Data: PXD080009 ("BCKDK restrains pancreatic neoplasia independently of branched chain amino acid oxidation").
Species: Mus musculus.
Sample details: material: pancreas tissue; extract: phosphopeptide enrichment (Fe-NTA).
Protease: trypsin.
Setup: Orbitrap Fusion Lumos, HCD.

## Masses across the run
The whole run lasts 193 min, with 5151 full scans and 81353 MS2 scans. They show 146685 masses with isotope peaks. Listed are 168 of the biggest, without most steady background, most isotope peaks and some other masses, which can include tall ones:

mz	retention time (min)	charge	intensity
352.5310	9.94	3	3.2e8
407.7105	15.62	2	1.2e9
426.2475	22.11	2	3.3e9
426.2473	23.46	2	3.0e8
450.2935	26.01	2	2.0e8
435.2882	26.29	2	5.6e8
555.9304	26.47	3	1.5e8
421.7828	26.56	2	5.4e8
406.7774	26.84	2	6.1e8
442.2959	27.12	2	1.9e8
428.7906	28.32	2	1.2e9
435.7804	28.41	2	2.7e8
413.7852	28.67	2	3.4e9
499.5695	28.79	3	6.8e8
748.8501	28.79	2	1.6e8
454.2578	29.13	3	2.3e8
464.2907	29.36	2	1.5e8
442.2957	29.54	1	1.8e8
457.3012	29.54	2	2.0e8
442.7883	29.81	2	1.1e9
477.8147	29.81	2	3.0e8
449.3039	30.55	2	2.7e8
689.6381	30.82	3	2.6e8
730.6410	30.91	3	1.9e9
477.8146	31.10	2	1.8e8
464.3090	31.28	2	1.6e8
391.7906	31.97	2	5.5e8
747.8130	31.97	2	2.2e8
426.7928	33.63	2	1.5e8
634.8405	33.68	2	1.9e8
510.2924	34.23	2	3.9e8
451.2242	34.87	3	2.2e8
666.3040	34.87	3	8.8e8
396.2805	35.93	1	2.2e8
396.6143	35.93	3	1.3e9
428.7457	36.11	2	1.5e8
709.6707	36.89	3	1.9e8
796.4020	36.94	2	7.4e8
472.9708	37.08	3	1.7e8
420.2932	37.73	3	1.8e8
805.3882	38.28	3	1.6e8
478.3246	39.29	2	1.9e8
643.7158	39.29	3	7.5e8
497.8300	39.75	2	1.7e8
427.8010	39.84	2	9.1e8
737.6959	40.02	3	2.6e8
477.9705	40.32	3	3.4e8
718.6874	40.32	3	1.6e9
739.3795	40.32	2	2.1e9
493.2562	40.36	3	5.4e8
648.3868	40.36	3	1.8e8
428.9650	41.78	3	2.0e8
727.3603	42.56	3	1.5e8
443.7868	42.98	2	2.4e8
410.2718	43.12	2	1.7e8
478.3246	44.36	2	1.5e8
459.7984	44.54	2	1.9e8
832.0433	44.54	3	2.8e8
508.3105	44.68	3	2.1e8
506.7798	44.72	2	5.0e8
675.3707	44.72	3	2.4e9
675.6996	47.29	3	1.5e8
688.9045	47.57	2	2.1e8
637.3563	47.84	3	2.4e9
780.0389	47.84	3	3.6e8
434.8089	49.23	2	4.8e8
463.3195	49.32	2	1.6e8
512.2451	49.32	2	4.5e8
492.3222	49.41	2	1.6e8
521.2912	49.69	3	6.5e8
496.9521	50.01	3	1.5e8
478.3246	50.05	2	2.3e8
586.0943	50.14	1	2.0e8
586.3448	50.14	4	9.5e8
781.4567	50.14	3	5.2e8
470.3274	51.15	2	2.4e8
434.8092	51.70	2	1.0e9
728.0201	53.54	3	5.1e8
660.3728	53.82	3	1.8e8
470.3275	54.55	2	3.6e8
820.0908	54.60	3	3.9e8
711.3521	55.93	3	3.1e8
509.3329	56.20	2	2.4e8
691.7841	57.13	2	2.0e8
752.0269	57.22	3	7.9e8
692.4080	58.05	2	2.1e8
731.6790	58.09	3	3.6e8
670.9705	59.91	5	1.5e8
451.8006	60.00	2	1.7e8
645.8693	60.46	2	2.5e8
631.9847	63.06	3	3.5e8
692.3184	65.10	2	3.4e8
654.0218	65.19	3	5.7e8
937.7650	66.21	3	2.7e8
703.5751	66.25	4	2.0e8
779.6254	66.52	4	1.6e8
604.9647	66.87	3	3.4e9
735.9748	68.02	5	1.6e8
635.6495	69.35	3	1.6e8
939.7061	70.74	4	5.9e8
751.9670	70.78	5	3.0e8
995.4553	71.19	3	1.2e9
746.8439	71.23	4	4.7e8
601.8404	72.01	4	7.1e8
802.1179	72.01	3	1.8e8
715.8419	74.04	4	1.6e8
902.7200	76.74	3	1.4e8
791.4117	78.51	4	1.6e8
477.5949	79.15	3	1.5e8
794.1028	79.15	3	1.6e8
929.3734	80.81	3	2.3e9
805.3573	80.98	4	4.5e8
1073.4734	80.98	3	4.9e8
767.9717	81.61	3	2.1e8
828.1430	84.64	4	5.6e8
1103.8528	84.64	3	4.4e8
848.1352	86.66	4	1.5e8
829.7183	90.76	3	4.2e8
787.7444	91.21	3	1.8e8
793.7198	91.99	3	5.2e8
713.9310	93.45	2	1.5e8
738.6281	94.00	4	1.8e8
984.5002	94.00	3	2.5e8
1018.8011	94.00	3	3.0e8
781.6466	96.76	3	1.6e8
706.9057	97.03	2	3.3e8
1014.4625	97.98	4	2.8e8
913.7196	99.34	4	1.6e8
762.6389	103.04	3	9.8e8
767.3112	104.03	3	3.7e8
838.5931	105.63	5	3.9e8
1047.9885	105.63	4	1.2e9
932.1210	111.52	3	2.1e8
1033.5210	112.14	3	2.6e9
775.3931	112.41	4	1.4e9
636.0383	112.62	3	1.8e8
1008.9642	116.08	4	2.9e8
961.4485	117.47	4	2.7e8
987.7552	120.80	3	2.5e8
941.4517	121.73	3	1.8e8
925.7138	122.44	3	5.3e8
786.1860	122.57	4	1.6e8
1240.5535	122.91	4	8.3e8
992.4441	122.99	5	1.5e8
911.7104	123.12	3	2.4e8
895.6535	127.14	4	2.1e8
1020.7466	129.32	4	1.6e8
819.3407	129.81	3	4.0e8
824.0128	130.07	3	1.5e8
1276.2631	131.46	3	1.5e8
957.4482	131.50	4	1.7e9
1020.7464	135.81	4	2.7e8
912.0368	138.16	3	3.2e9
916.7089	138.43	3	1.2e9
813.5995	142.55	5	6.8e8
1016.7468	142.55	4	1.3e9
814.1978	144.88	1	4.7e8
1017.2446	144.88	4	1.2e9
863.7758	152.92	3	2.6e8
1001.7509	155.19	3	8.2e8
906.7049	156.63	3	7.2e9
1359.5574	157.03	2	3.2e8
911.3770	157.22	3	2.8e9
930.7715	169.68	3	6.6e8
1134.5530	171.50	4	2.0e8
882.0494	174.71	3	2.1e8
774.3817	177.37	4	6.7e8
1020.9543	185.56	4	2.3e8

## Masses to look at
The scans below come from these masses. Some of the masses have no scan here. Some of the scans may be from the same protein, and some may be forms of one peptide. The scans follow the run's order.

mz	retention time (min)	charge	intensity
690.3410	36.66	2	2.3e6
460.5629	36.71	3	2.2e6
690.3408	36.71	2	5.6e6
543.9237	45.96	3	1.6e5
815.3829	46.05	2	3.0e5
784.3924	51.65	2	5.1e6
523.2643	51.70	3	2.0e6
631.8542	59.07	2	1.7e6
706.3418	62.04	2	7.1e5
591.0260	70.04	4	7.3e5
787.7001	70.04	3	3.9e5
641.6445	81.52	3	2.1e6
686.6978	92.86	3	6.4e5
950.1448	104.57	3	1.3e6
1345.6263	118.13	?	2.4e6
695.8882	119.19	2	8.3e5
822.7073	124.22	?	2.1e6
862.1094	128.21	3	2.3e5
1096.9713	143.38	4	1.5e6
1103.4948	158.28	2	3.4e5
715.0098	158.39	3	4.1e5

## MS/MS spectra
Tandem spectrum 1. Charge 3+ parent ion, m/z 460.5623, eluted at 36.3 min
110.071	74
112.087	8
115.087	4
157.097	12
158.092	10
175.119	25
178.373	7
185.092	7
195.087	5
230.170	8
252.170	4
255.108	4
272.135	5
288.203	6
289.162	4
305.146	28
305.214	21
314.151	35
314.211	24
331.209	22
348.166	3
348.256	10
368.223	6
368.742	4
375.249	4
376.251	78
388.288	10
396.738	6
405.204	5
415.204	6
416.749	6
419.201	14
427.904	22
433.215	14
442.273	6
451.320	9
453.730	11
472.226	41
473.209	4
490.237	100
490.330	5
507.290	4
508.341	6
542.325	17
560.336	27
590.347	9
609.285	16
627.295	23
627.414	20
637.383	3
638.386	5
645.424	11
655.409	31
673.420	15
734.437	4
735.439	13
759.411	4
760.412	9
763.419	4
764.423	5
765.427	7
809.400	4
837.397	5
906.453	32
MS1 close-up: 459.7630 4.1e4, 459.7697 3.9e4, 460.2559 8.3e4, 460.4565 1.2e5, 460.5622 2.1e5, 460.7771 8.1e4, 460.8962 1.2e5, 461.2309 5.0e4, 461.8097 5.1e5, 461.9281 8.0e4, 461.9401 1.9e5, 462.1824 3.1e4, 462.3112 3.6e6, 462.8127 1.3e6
Peak identities:
175.119  y1 +R
289.162  y3 +GG
433.215  y5 +GS
490.237  y6 +G
627.295  y7 +H
314.151  y7^2
376.251  b1 +[TMTpro]-A
158.092  y1-NH3
272.135  y3-NH3
415.204  y5-H2O
472.226  y6-H2O
473.209  y6-NH3
609.285  y7-H2O
305.146  y7-H2O^2
809.400  y9-H3PO4
405.204  y9-H3PO4^2
906.453  y10-H3PO4
453.730  y10-H3PO4^2
542.325  b3-H3PO4
655.409  b4-H3PO4
396.738  b5-H3PO4^2
348.256  a1
427.904  parent-H3PO4^3
195.087  int. HG
110.071  imm. H
112.087  imm. R-NH3
305.214  tag ion
Possible identities:
1. [TMTpro]-APS[Phospho]IHGGSGGR [98%]
Source protein: Keratin, type I cytoskeletal 19 (Krt19, P19001) (or a close relative)

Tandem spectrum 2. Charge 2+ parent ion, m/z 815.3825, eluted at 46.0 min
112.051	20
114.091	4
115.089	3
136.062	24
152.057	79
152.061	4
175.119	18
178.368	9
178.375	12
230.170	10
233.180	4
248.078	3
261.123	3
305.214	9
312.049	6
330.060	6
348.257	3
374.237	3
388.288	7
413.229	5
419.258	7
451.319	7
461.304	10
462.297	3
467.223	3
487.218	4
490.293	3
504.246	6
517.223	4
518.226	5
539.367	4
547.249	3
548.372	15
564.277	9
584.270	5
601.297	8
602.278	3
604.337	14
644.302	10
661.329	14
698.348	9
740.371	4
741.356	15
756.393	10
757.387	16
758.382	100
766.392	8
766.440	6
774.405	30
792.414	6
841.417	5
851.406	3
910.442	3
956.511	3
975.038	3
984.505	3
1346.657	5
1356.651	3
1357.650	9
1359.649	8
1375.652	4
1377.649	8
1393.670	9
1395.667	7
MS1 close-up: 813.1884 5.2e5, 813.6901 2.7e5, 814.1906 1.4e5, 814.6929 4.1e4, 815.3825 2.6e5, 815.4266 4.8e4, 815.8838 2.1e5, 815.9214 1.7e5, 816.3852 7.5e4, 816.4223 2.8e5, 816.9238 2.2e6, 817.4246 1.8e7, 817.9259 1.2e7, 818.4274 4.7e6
Peak identities:
175.119  y1 +R
467.223  y3 +YE
564.277  y4 +P
661.329  y5 +P
758.382  y6 +P
419.258  b1 +[TMTpro]-N
490.293  b2 +A
604.337  b3 +N
547.249  y4-NH3
644.302  y5-NH3
740.371  y6-H2O
741.356  y6-NH3
841.417  y7-H3PO4
774.405  b5-H3PO4
462.297  a2
766.392  parent-H3PO4^2
487.218  int. PPYE
584.270  int. PPPYE
305.214  tag ion
Possible identities:
1. [TMTpro]-NANST[Phospho]PPPYER [95%]
Source protein: RNA-binding protein 14 (Rbm14, Q8C2Q3)

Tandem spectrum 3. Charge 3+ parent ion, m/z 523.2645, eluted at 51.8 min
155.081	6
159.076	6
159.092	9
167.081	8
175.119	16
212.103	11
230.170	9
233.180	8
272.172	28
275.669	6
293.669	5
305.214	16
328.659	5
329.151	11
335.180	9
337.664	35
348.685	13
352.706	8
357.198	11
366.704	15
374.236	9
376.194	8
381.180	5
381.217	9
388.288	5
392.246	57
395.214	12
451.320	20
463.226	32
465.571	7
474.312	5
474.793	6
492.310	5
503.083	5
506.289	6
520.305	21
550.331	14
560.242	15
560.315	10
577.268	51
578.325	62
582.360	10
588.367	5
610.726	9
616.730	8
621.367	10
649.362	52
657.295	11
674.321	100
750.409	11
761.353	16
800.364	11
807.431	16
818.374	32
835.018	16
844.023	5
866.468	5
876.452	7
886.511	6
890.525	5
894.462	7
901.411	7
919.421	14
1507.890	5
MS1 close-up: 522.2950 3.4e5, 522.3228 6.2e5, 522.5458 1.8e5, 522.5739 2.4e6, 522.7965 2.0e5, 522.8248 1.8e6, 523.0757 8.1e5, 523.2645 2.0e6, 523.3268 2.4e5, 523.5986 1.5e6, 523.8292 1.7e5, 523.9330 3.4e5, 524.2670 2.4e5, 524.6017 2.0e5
Peak identities:
175.119  y1 +R
376.194  y3 +SN
463.226  y4 +S
577.268  y5 +N
674.321  y6 +P
337.664  y6^2
761.353  y7 +S
381.180  y7^2
818.374  y8 +G
919.421  y9 +T
392.246  b1 +[TMTpro]-S
578.325  b2 +W
649.362  b3 +A
750.409  b4 +T
807.431  b5 +G
894.462  b6 +S
560.242  y5-NH3
657.295  y6-NH3
328.659  y6-H2O^2
329.151  y6-NH3^2
800.364  y8-H2O
901.411  y9-H2O
560.315  b2-H2O
876.452  b6-H2O
550.331  a2
621.367  a3
866.468  a6
159.076  int. TG
212.103  int. PN
159.092  imm. W
305.214  tag ion
Possible identities:
1. [TMTpro]-SWATGSPNSSNR [99%]
Source protein: Lithostathine-1 (Reg1, P43137)

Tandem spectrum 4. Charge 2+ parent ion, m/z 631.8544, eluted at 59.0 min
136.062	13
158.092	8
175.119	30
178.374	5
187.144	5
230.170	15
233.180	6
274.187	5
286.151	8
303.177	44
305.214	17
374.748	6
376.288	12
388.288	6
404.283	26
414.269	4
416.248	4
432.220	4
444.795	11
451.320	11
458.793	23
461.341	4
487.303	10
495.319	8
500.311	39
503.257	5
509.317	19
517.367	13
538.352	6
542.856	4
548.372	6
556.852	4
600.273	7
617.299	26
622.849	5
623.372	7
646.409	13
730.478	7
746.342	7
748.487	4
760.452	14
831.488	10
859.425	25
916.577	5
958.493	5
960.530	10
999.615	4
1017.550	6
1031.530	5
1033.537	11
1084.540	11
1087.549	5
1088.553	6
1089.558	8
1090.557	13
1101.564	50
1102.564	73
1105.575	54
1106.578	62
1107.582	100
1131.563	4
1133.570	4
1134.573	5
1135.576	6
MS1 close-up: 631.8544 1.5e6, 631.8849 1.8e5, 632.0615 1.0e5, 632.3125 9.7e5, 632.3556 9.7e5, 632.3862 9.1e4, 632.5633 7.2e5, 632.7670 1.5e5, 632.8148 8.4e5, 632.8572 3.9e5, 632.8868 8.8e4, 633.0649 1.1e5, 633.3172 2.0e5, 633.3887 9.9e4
Peak identities:
175.119  y1 +R
303.177  y3 +GA
432.220  y4 +E
503.257  y5 +A
617.299  y6 +N
746.342  y7 +E
859.425  y8 +L
404.283  b1 +[TMTpro]-V
517.367  b2 +L
646.409  b3 +E
760.452  b4 +N
831.488  b5 +A
960.530  b6 +E
1017.550  b7 +G
158.092  y1-NH3
286.151  y3-NH3
600.273  y6-NH3
376.288  a1
622.849  parent-H2O^2
305.214  tag ion
Possible identities:
1. [TMTpro]-VLENAEGAR [99%]
Source protein: Stress-70 protein, mitochondrial (Hspa9, P38647)

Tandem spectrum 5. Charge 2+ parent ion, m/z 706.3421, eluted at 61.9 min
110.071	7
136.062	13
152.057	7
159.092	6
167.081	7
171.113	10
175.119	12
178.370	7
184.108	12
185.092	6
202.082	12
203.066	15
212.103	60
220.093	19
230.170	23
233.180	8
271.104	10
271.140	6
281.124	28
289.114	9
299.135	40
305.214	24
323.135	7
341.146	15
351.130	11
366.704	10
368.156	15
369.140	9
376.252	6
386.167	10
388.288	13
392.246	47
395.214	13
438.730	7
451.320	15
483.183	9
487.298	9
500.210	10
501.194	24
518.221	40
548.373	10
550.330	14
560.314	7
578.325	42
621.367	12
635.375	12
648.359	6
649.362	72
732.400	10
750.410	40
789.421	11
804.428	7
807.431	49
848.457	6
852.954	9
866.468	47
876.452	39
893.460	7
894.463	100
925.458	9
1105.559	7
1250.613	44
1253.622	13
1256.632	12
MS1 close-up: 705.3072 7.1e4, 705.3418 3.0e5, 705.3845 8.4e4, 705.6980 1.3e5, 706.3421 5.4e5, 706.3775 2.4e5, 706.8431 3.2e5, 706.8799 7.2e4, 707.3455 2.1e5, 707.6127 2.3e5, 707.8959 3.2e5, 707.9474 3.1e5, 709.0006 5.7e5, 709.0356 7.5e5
Relative to scan 3, this peptide measures about 156.10 Da lighter. The peaks in common include scan 3's b1, b2, b3, b4, b5 and b6. Moved by the same mass: scan 3's y3 to 220.093 (y2 here), y6 to 518.221 (y5 here).
Peak identities:
220.093  y2 +SN
518.221  y5 +PNS
392.246  b1 +[TMTpro]-S
578.325  b2 +W
649.362  b3 +A
750.410  b4 +T
807.431  b5 +G
894.463  b6 +S
1105.559  b8 +PN
202.082  y2-H2O
203.066  y2-NH3
289.114  y3-H2O
500.210  y5-H2O
501.194  y5-NH3
560.314  b2-H2O
732.400  b4-H2O
789.421  b5-H2O
876.452  b6-H2O
550.330  a2
621.367  a3
866.468  a6
167.081  int. SP-H2O
184.108  int. PN-CO
185.092  int. SP
212.103  int. PN
281.124  int. SPN-H2O
299.135  int. SPN
386.167  int. SPNS
159.092  imm. W
305.214  tag ion
Possible identities:
1. [TMTpro]-SWATGSPNSSN [99%]
Source protein: Lithostathine-1 (Reg1, P43137)

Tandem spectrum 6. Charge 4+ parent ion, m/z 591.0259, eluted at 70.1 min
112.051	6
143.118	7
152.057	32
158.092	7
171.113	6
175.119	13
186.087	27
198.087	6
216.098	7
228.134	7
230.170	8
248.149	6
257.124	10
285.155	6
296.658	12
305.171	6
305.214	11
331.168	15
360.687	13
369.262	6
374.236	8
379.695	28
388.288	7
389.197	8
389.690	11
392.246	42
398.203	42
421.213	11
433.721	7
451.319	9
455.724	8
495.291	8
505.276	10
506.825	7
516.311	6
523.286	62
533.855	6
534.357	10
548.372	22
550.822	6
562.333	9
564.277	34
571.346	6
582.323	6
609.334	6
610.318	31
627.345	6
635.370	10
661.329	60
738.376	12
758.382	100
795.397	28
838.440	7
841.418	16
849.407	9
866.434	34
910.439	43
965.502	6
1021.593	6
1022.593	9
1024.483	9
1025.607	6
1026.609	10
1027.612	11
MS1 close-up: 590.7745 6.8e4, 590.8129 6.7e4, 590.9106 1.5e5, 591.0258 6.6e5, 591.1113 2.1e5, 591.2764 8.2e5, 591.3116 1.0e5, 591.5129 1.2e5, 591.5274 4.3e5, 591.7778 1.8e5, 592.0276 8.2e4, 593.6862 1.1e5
Against scan 2, this peptide measures about 731.32 Da heavier. Shared peaks include that scan's y1, y4, y5 and y6.
Peak identities:
175.119  y1 +R
564.277  y4 +PYE
661.329  y5 +P
331.168  y5^2
758.382  y6 +P
379.695  y6^2
392.246  b1 +[TMTpro]-S
523.286  b2 +M
610.318  b3 +S
738.376  b4 +Q
795.397  b5 +G
866.434  b6 +A
965.502  b7 +V
158.092  y1-NH3
841.418  y7-H3PO4
421.213  y7-H3PO4^2
505.276  b2-H2O
849.407  b6-NH3
495.291  a2
582.323  a3
838.440  a6
143.118  int. AV-CO
171.113  int. AV
186.087  int. QG
198.087  int. SQ-H2O
216.098  int. SQ
228.134  int. GAV
257.124  int. QGA
285.155  int. VAN
305.214  tag ion
Possible identities:
1. [TMTpro]-SMSQGAVANANST[Phospho]PPPYER [98%]
Source protein: RNA-binding protein 14 (Rbm14, Q8C2Q3)

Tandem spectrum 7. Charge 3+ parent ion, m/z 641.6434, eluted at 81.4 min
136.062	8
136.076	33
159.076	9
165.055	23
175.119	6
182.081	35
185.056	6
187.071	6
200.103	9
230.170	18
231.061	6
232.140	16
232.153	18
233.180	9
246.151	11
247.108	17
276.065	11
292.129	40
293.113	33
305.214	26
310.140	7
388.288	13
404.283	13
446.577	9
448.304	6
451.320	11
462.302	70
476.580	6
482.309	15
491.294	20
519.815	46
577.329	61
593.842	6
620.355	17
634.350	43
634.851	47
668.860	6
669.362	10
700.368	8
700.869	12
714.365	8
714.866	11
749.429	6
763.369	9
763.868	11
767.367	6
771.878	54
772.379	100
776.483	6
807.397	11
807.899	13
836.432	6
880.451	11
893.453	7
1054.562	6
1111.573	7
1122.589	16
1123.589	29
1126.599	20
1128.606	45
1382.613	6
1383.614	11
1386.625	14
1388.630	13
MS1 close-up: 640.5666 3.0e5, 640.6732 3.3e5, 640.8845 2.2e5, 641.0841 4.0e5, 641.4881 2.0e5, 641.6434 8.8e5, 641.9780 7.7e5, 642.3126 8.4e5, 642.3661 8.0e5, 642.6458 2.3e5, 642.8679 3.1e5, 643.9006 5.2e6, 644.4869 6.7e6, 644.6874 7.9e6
Peak identities:
182.081  y1 +Y
310.140  y2 +Q
491.294  b1 +[TMTpro]-W
462.302  b2^2 +K[TMTpro]
519.815  b3^2 +D
577.329  b4^2 +D
634.350  b5^2 +N
714.365  b6^2 +C[Carbamidomethyl]
771.878  b7^2 +D
807.397  b8^2 +A
292.129  y2-H2O
293.113  y2-NH3
763.369  b7-NH3^2
136.076  imm. Y
305.214  tag ion
634.851  b5^2 isotope
714.866  b6^2 isotope
763.868  b7-NH3^2 isotope
772.379  b7^2 isotope
807.899  b8^2 isotope
Possible identities:
1. [TMTpro]-WK[TMTpro]DDNC[Carbamidomethyl]DAQY [99%]
Source protein: Lithostathine-1 (Reg1, P43137)

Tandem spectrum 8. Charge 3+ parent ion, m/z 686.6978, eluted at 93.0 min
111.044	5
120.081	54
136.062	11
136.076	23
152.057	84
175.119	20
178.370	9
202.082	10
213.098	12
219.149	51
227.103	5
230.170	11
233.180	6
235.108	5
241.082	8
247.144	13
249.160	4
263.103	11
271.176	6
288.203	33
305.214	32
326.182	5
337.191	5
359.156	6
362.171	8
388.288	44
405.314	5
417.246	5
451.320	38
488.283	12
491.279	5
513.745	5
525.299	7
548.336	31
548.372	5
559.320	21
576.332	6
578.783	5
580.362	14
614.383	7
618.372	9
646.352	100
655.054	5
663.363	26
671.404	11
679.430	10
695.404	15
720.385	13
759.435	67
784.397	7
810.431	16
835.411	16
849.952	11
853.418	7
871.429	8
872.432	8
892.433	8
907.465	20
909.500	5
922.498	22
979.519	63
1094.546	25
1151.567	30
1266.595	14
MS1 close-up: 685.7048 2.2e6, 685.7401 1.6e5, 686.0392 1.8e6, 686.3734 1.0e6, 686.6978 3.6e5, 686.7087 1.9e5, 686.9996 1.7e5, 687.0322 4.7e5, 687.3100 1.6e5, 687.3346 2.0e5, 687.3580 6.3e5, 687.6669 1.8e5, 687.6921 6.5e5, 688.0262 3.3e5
Peak identities:
451.320  y1 +K[TMTpro]
614.383  y2 +Y
671.404  y3 +G
525.299  b2 +[TMTpro]-GY
784.397  b4 +C[Carbamidomethyl]V
871.429  b5 +S
853.418  b5-H2O
136.076  imm. Y
305.214  tag ion
872.432  b5 isotope
Possible identities:
1. [TMTpro]-GYC[Carbamidomethyl]VSLTSNTGYK[TMTpro] [90%]
Source protein: Lithostathine-1 (Reg1, P43137)

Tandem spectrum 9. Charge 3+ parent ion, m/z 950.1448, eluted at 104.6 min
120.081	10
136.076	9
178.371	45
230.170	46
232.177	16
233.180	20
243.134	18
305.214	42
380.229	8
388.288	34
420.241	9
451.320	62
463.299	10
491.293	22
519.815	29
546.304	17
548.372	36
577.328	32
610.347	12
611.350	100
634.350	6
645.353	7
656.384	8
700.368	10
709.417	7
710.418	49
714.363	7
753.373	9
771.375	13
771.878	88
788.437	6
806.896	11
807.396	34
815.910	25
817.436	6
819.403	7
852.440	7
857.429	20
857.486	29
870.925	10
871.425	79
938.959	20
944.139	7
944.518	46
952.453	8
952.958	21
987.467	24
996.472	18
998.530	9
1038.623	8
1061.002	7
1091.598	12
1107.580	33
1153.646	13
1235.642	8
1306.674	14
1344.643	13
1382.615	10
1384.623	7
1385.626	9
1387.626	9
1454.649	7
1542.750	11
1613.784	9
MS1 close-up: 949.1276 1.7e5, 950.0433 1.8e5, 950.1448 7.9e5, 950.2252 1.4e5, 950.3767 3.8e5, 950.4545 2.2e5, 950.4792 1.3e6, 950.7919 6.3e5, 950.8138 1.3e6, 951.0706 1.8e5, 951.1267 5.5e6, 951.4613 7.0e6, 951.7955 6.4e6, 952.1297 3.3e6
Relative to scan 7, this peptide measures about 925.50 Da heavier. Shared peaks include scan 7's b1, b3^2, b4^2, b5^2, b6^2, b7^2 and b8^2. Shifted by that mass: that scan's y1 to 1107.580 (y6 here), y2 to 1235.642 (y7 here).
Peak identities:
451.320  y1 +K[TMTpro]
611.350  y2 +C[Carbamidomethyl]
710.418  y3 +V
857.486  y4 +F
944.518  y5 +S
1107.580  y6 +Y
1235.642  y7 +Q
1306.674  y8 +A
491.293  b1 +[TMTpro]-W
1038.623  b3 +K[TMTpro]D
519.815  b3^2
1153.646  b4 +D
577.328  b4^2
634.350  b5^2 +N
714.363  b6^2 +C[Carbamidomethyl]
1542.750  b7 +D
771.878  b7^2
1613.784  b8 +A
807.396  b8^2
871.425  b9^2 +Q
952.958  b10^2 +Y
996.472  b11^2 +S
987.467  b11-H2O^2
1061.002  b12-H2O^2
463.299  a1
944.139  parent-H2O^3
120.081  imm. F
136.076  imm. Y
305.214  tag ion
Possible identities:
1. [TMTpro]-WK[TMTpro]DDNC[Carbamidomethyl]DAQYSFVC[Carbamidomethyl]K[TMTpro] [99%]
Source protein: Lithostathine-1 (Reg1, P43137)

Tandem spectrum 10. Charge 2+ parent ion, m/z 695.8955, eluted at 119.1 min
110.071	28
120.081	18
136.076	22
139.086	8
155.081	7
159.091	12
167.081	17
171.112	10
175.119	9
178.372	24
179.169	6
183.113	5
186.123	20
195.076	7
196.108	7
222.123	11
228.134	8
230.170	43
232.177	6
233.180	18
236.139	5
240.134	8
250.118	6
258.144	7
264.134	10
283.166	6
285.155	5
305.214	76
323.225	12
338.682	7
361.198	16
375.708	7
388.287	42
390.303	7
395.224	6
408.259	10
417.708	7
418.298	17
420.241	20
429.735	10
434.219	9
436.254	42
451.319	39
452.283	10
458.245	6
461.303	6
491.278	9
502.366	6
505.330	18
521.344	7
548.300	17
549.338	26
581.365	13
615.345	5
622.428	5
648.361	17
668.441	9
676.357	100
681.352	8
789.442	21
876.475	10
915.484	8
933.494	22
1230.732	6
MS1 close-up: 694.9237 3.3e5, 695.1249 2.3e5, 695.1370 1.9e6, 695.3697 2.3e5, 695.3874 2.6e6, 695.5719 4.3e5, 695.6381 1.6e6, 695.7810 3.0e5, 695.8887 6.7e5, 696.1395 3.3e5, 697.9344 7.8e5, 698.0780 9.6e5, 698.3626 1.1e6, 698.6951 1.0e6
Peak identities:
420.241  b1 +[TMTpro]-D
491.278  b2 +A
548.300  b3 +G
676.357  b4 +Q
789.442  b5 +I
876.475  b6 +S
933.494  b7 +G
915.484  b7-H2O
648.361  a4
240.134  int. ISG-H2O
258.144  int. ISG
285.155  int. GLN
305.214  tag ion
Possible identities:
1. [TMTpro]-DAGQISGLNVL [99%]
Source protein: Stress-70 protein, mitochondrial (Hspa9, P38647)

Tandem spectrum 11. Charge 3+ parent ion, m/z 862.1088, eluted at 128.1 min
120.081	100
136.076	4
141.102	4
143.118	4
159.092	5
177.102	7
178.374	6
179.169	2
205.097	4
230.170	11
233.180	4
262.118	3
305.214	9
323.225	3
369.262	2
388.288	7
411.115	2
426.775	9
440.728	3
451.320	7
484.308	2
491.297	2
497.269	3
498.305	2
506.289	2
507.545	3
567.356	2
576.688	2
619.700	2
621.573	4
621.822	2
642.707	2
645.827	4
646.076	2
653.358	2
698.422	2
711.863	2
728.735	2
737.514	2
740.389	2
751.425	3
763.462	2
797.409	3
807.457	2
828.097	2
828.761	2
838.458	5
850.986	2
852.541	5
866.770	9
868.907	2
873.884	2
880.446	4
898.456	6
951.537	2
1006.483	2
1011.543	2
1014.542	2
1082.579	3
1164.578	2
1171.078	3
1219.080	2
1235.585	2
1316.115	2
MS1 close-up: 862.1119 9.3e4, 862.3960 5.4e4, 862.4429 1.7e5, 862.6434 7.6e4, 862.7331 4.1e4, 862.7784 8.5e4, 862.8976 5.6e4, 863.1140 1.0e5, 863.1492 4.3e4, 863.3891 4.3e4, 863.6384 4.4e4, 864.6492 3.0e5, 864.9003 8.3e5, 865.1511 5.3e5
Peak identities:
451.320  y1 +K[TMTpro]
751.425  y4 +GNE
838.458  y5 +S
951.537  y6 +L
506.289  b3 +[TMTpro]-GGS
653.358  b4 +F
740.389  b5 +S
797.409  b6 +G
898.456  b7 +T
1011.543  b8 +L
1082.579  b9 +A
880.446  b7-H2O
120.081  imm. F
305.214  tag ion
Possible identities:
1. [TMTpro]-GGSFSGTLAVS[Phospho]DGLLSGNEK[TMTpro] [99%]
Source protein: Keratin, type I cytoskeletal 19 (Krt19, P19001) (or a close relative)

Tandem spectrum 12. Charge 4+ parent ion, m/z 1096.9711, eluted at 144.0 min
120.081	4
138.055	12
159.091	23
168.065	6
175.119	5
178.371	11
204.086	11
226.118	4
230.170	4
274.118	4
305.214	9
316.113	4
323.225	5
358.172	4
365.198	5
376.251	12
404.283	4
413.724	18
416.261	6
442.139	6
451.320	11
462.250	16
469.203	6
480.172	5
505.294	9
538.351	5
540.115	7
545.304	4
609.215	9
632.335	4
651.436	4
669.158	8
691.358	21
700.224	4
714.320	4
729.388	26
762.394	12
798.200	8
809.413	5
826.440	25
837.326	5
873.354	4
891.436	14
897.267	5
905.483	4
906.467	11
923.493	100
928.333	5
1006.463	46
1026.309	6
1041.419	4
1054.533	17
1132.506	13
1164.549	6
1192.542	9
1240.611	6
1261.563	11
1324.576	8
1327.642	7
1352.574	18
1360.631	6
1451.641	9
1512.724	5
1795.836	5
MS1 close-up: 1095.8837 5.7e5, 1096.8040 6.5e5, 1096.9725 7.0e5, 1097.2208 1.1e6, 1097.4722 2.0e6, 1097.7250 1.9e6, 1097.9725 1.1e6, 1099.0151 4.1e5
Peak identities:
175.119  y1 +R
416.261  y3 +IQ
545.304  y4 +E
632.335  y5 +S
729.388  y6 +P
365.198  y6^2
826.440  y7 +P
413.724  y7^2
923.493  y8 +P
462.250  y8^2
1054.533  y9 +M
1240.611  y10 +W
1327.642  y11 +S
1512.724  y13 +GQ
1795.836  y16 +PAN[Deamidated]
376.251  b1 +[TMTpro]-A
505.294  b2 +E
691.358  b4 +GE
762.394  b5 +A
891.436  b6 +E
1006.463  b7 +D
1192.542  b8 +W
1352.574  b9 +C[Carbamidomethyl]
1451.641  b10 +V
809.413  y7-NH3
905.483  y8-H2O
906.467  y8-NH3
1164.549  a8
1324.576  a9
274.118  int. SW
316.113  int. EGE
469.203  int. PAN[Deamidated]GQ
540.115  int. PC[Carbamidomethyl]S[Phospho]D
669.158  int. PC[Carbamidomethyl]S[Phospho]DE
798.200  int. PC[Carbamidomethyl]S[Phospho]DEE
159.091  imm. W
305.214  tag ion
Possible identities:
1. [TMTpro]-AEGEAEDWC[Carbamidomethyl]VPC[Carbamidomethyl]S[Phospho]DEEVELPAN[Deamidated]GQSWMPPPSEIQR [90%]
Source protein: PAXIP1-associated glutamate-rich protein 1A (Pagr1a, Q99L02)

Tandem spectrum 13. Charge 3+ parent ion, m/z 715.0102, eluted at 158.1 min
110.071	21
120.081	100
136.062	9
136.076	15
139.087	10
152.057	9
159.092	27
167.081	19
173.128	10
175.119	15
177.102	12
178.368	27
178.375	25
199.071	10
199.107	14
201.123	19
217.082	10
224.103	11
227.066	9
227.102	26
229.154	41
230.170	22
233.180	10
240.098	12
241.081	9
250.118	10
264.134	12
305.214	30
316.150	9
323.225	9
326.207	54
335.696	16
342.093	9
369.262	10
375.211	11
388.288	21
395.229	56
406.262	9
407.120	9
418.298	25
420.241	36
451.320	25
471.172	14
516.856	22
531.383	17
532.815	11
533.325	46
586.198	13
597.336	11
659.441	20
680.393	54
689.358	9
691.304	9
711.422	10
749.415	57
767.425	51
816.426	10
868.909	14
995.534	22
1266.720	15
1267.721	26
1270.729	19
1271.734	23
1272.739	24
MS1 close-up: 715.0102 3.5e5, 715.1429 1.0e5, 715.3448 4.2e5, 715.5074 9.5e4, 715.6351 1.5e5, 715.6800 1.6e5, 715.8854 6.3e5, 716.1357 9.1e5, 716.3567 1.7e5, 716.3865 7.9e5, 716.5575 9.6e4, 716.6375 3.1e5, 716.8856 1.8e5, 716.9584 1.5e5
Peak identities:
229.154  y2 +PL
326.207  y3 +P
691.304  y6 +PTS[Phospho]
420.241  b1 +[TMTpro]-D
533.325  b2 +L
680.393  b3 +F
767.425  b4 +S
995.534  b6 +LD
395.229  y4-H3PO4
749.415  b4-H2O
316.150  int. SLD
120.081  imm. F
305.214  tag ion
Possible identities:
1. [TMTpro]-DLFSLDSEGPSPTS[Phospho]PPL [85%]
2. [TMTpro]-DLFSLDSEGPS[Phospho]PTSPPL [5%]
Same sequence; the site is what is uncertain.
Source protein: PAXIP1-associated glutamate-rich protein 1A (Pagr1a, Q99L02)

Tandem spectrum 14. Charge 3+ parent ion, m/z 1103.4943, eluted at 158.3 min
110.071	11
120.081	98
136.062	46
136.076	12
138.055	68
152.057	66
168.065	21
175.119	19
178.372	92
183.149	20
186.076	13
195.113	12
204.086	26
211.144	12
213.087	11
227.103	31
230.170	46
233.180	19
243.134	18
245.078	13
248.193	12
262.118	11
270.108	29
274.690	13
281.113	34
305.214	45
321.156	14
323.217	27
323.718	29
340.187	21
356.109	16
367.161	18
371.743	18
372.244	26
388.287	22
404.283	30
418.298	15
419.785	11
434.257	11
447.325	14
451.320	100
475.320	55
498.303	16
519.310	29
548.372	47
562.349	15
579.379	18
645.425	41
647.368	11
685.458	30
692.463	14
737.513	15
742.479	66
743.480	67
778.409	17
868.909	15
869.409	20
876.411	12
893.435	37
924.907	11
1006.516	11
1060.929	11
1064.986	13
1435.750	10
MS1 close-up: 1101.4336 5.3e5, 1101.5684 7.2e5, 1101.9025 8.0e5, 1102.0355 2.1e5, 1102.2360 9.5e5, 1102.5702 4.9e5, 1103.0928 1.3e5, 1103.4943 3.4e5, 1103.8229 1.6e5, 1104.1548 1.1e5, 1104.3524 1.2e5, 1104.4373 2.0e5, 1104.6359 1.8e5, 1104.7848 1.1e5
Peak identities: no assignments
Possible identities: unassigned

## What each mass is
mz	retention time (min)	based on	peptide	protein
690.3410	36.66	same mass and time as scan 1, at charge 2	[TMTpro]-APS[Phospho]IHGGSGGR	Krt19 (or a close relative)
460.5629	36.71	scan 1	[TMTpro]-APS[Phospho]IHGGSGGR	Krt19 (or a close relative)
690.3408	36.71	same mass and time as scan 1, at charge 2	[TMTpro]-APS[Phospho]IHGGSGGR	Krt19 (or a close relative)
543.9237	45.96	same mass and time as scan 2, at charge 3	[TMTpro]-NANST[Phospho]PPPYER	Rbm14
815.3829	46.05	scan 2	[TMTpro]-NANST[Phospho]PPPYER	Rbm14
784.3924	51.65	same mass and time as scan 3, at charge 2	[TMTpro]-SWATGSPNSSNR	Reg1
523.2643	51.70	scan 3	[TMTpro]-SWATGSPNSSNR	Reg1
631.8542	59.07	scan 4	[TMTpro]-VLENAEGAR	Hspa9
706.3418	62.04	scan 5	[TMTpro]-SWATGSPNSSN	Reg1
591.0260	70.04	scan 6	[TMTpro]-SMSQGAVANANST[Phospho]PPPYER	Rbm14
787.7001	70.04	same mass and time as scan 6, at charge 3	[TMTpro]-SMSQGAVANANST[Phospho]PPPYER	Rbm14
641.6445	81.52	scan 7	[TMTpro]-WK[TMTpro]DDNC[Carbamidomethyl]DAQY	Reg1
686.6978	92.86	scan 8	[TMTpro]-GYC[Carbamidomethyl]VSLTSNTGYK[TMTpro]	Reg1
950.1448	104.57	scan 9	[TMTpro]-WK[TMTpro]DDNC[Carbamidomethyl]DAQYSFVC[Carbamidomethyl]K[TMTpro]	Reg1
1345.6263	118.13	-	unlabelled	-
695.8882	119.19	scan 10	[TMTpro]-DAGQISGLNVL	Hspa9
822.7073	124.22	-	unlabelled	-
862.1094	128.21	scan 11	[TMTpro]-GGSFSGTLAVS[Phospho]DGLLSGNEK[TMTpro]	Krt19 (or a close relative)
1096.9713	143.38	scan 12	[TMTpro]-AEGEAEDWC[Carbamidomethyl]VPC[Carbamidomethyl]S[Phospho]DEEVELPAN[Deamidated]GQSWMPPPSEIQR	Pagr1a
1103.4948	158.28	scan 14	unlabelled	-
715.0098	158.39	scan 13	[TMTpro]-DLFSLDSEGPSPTS[Phospho]PPL (site uncertain)	Pagr1a

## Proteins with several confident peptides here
- Scans 1 and 11: 2 peptides of Keratin, type I cytoskeletal 19 (Krt19, P19001). These scans cover residues 33-43 and 65-84 of its 403 residues.
- Scans 2 and 6: 2 peptides of RNA-binding protein 14 (Rbm14, Q8C2Q3). These scans cover residues 560-578 of its 669 residues.
- Scans 3, 5, 7, 8 and 9: 5 peptides of Lithostathine-1 (Reg1, P43137). These scans cover residues 122-146 and 148-162 of its 165 residues.
- Scans 4 and 10: 2 peptides of Stress-70 protein, mitochondrial (Hspa9, P38647). These scans cover residues 77-85 and 207-217 of its 679 residues.
- Scans 12 and 13: 2 peptides of PAXIP1-associated glutamate-rich protein 1A (Pagr1a, Q99L02). These scans cover residues 79-113 and 223-239 of its 253 residues.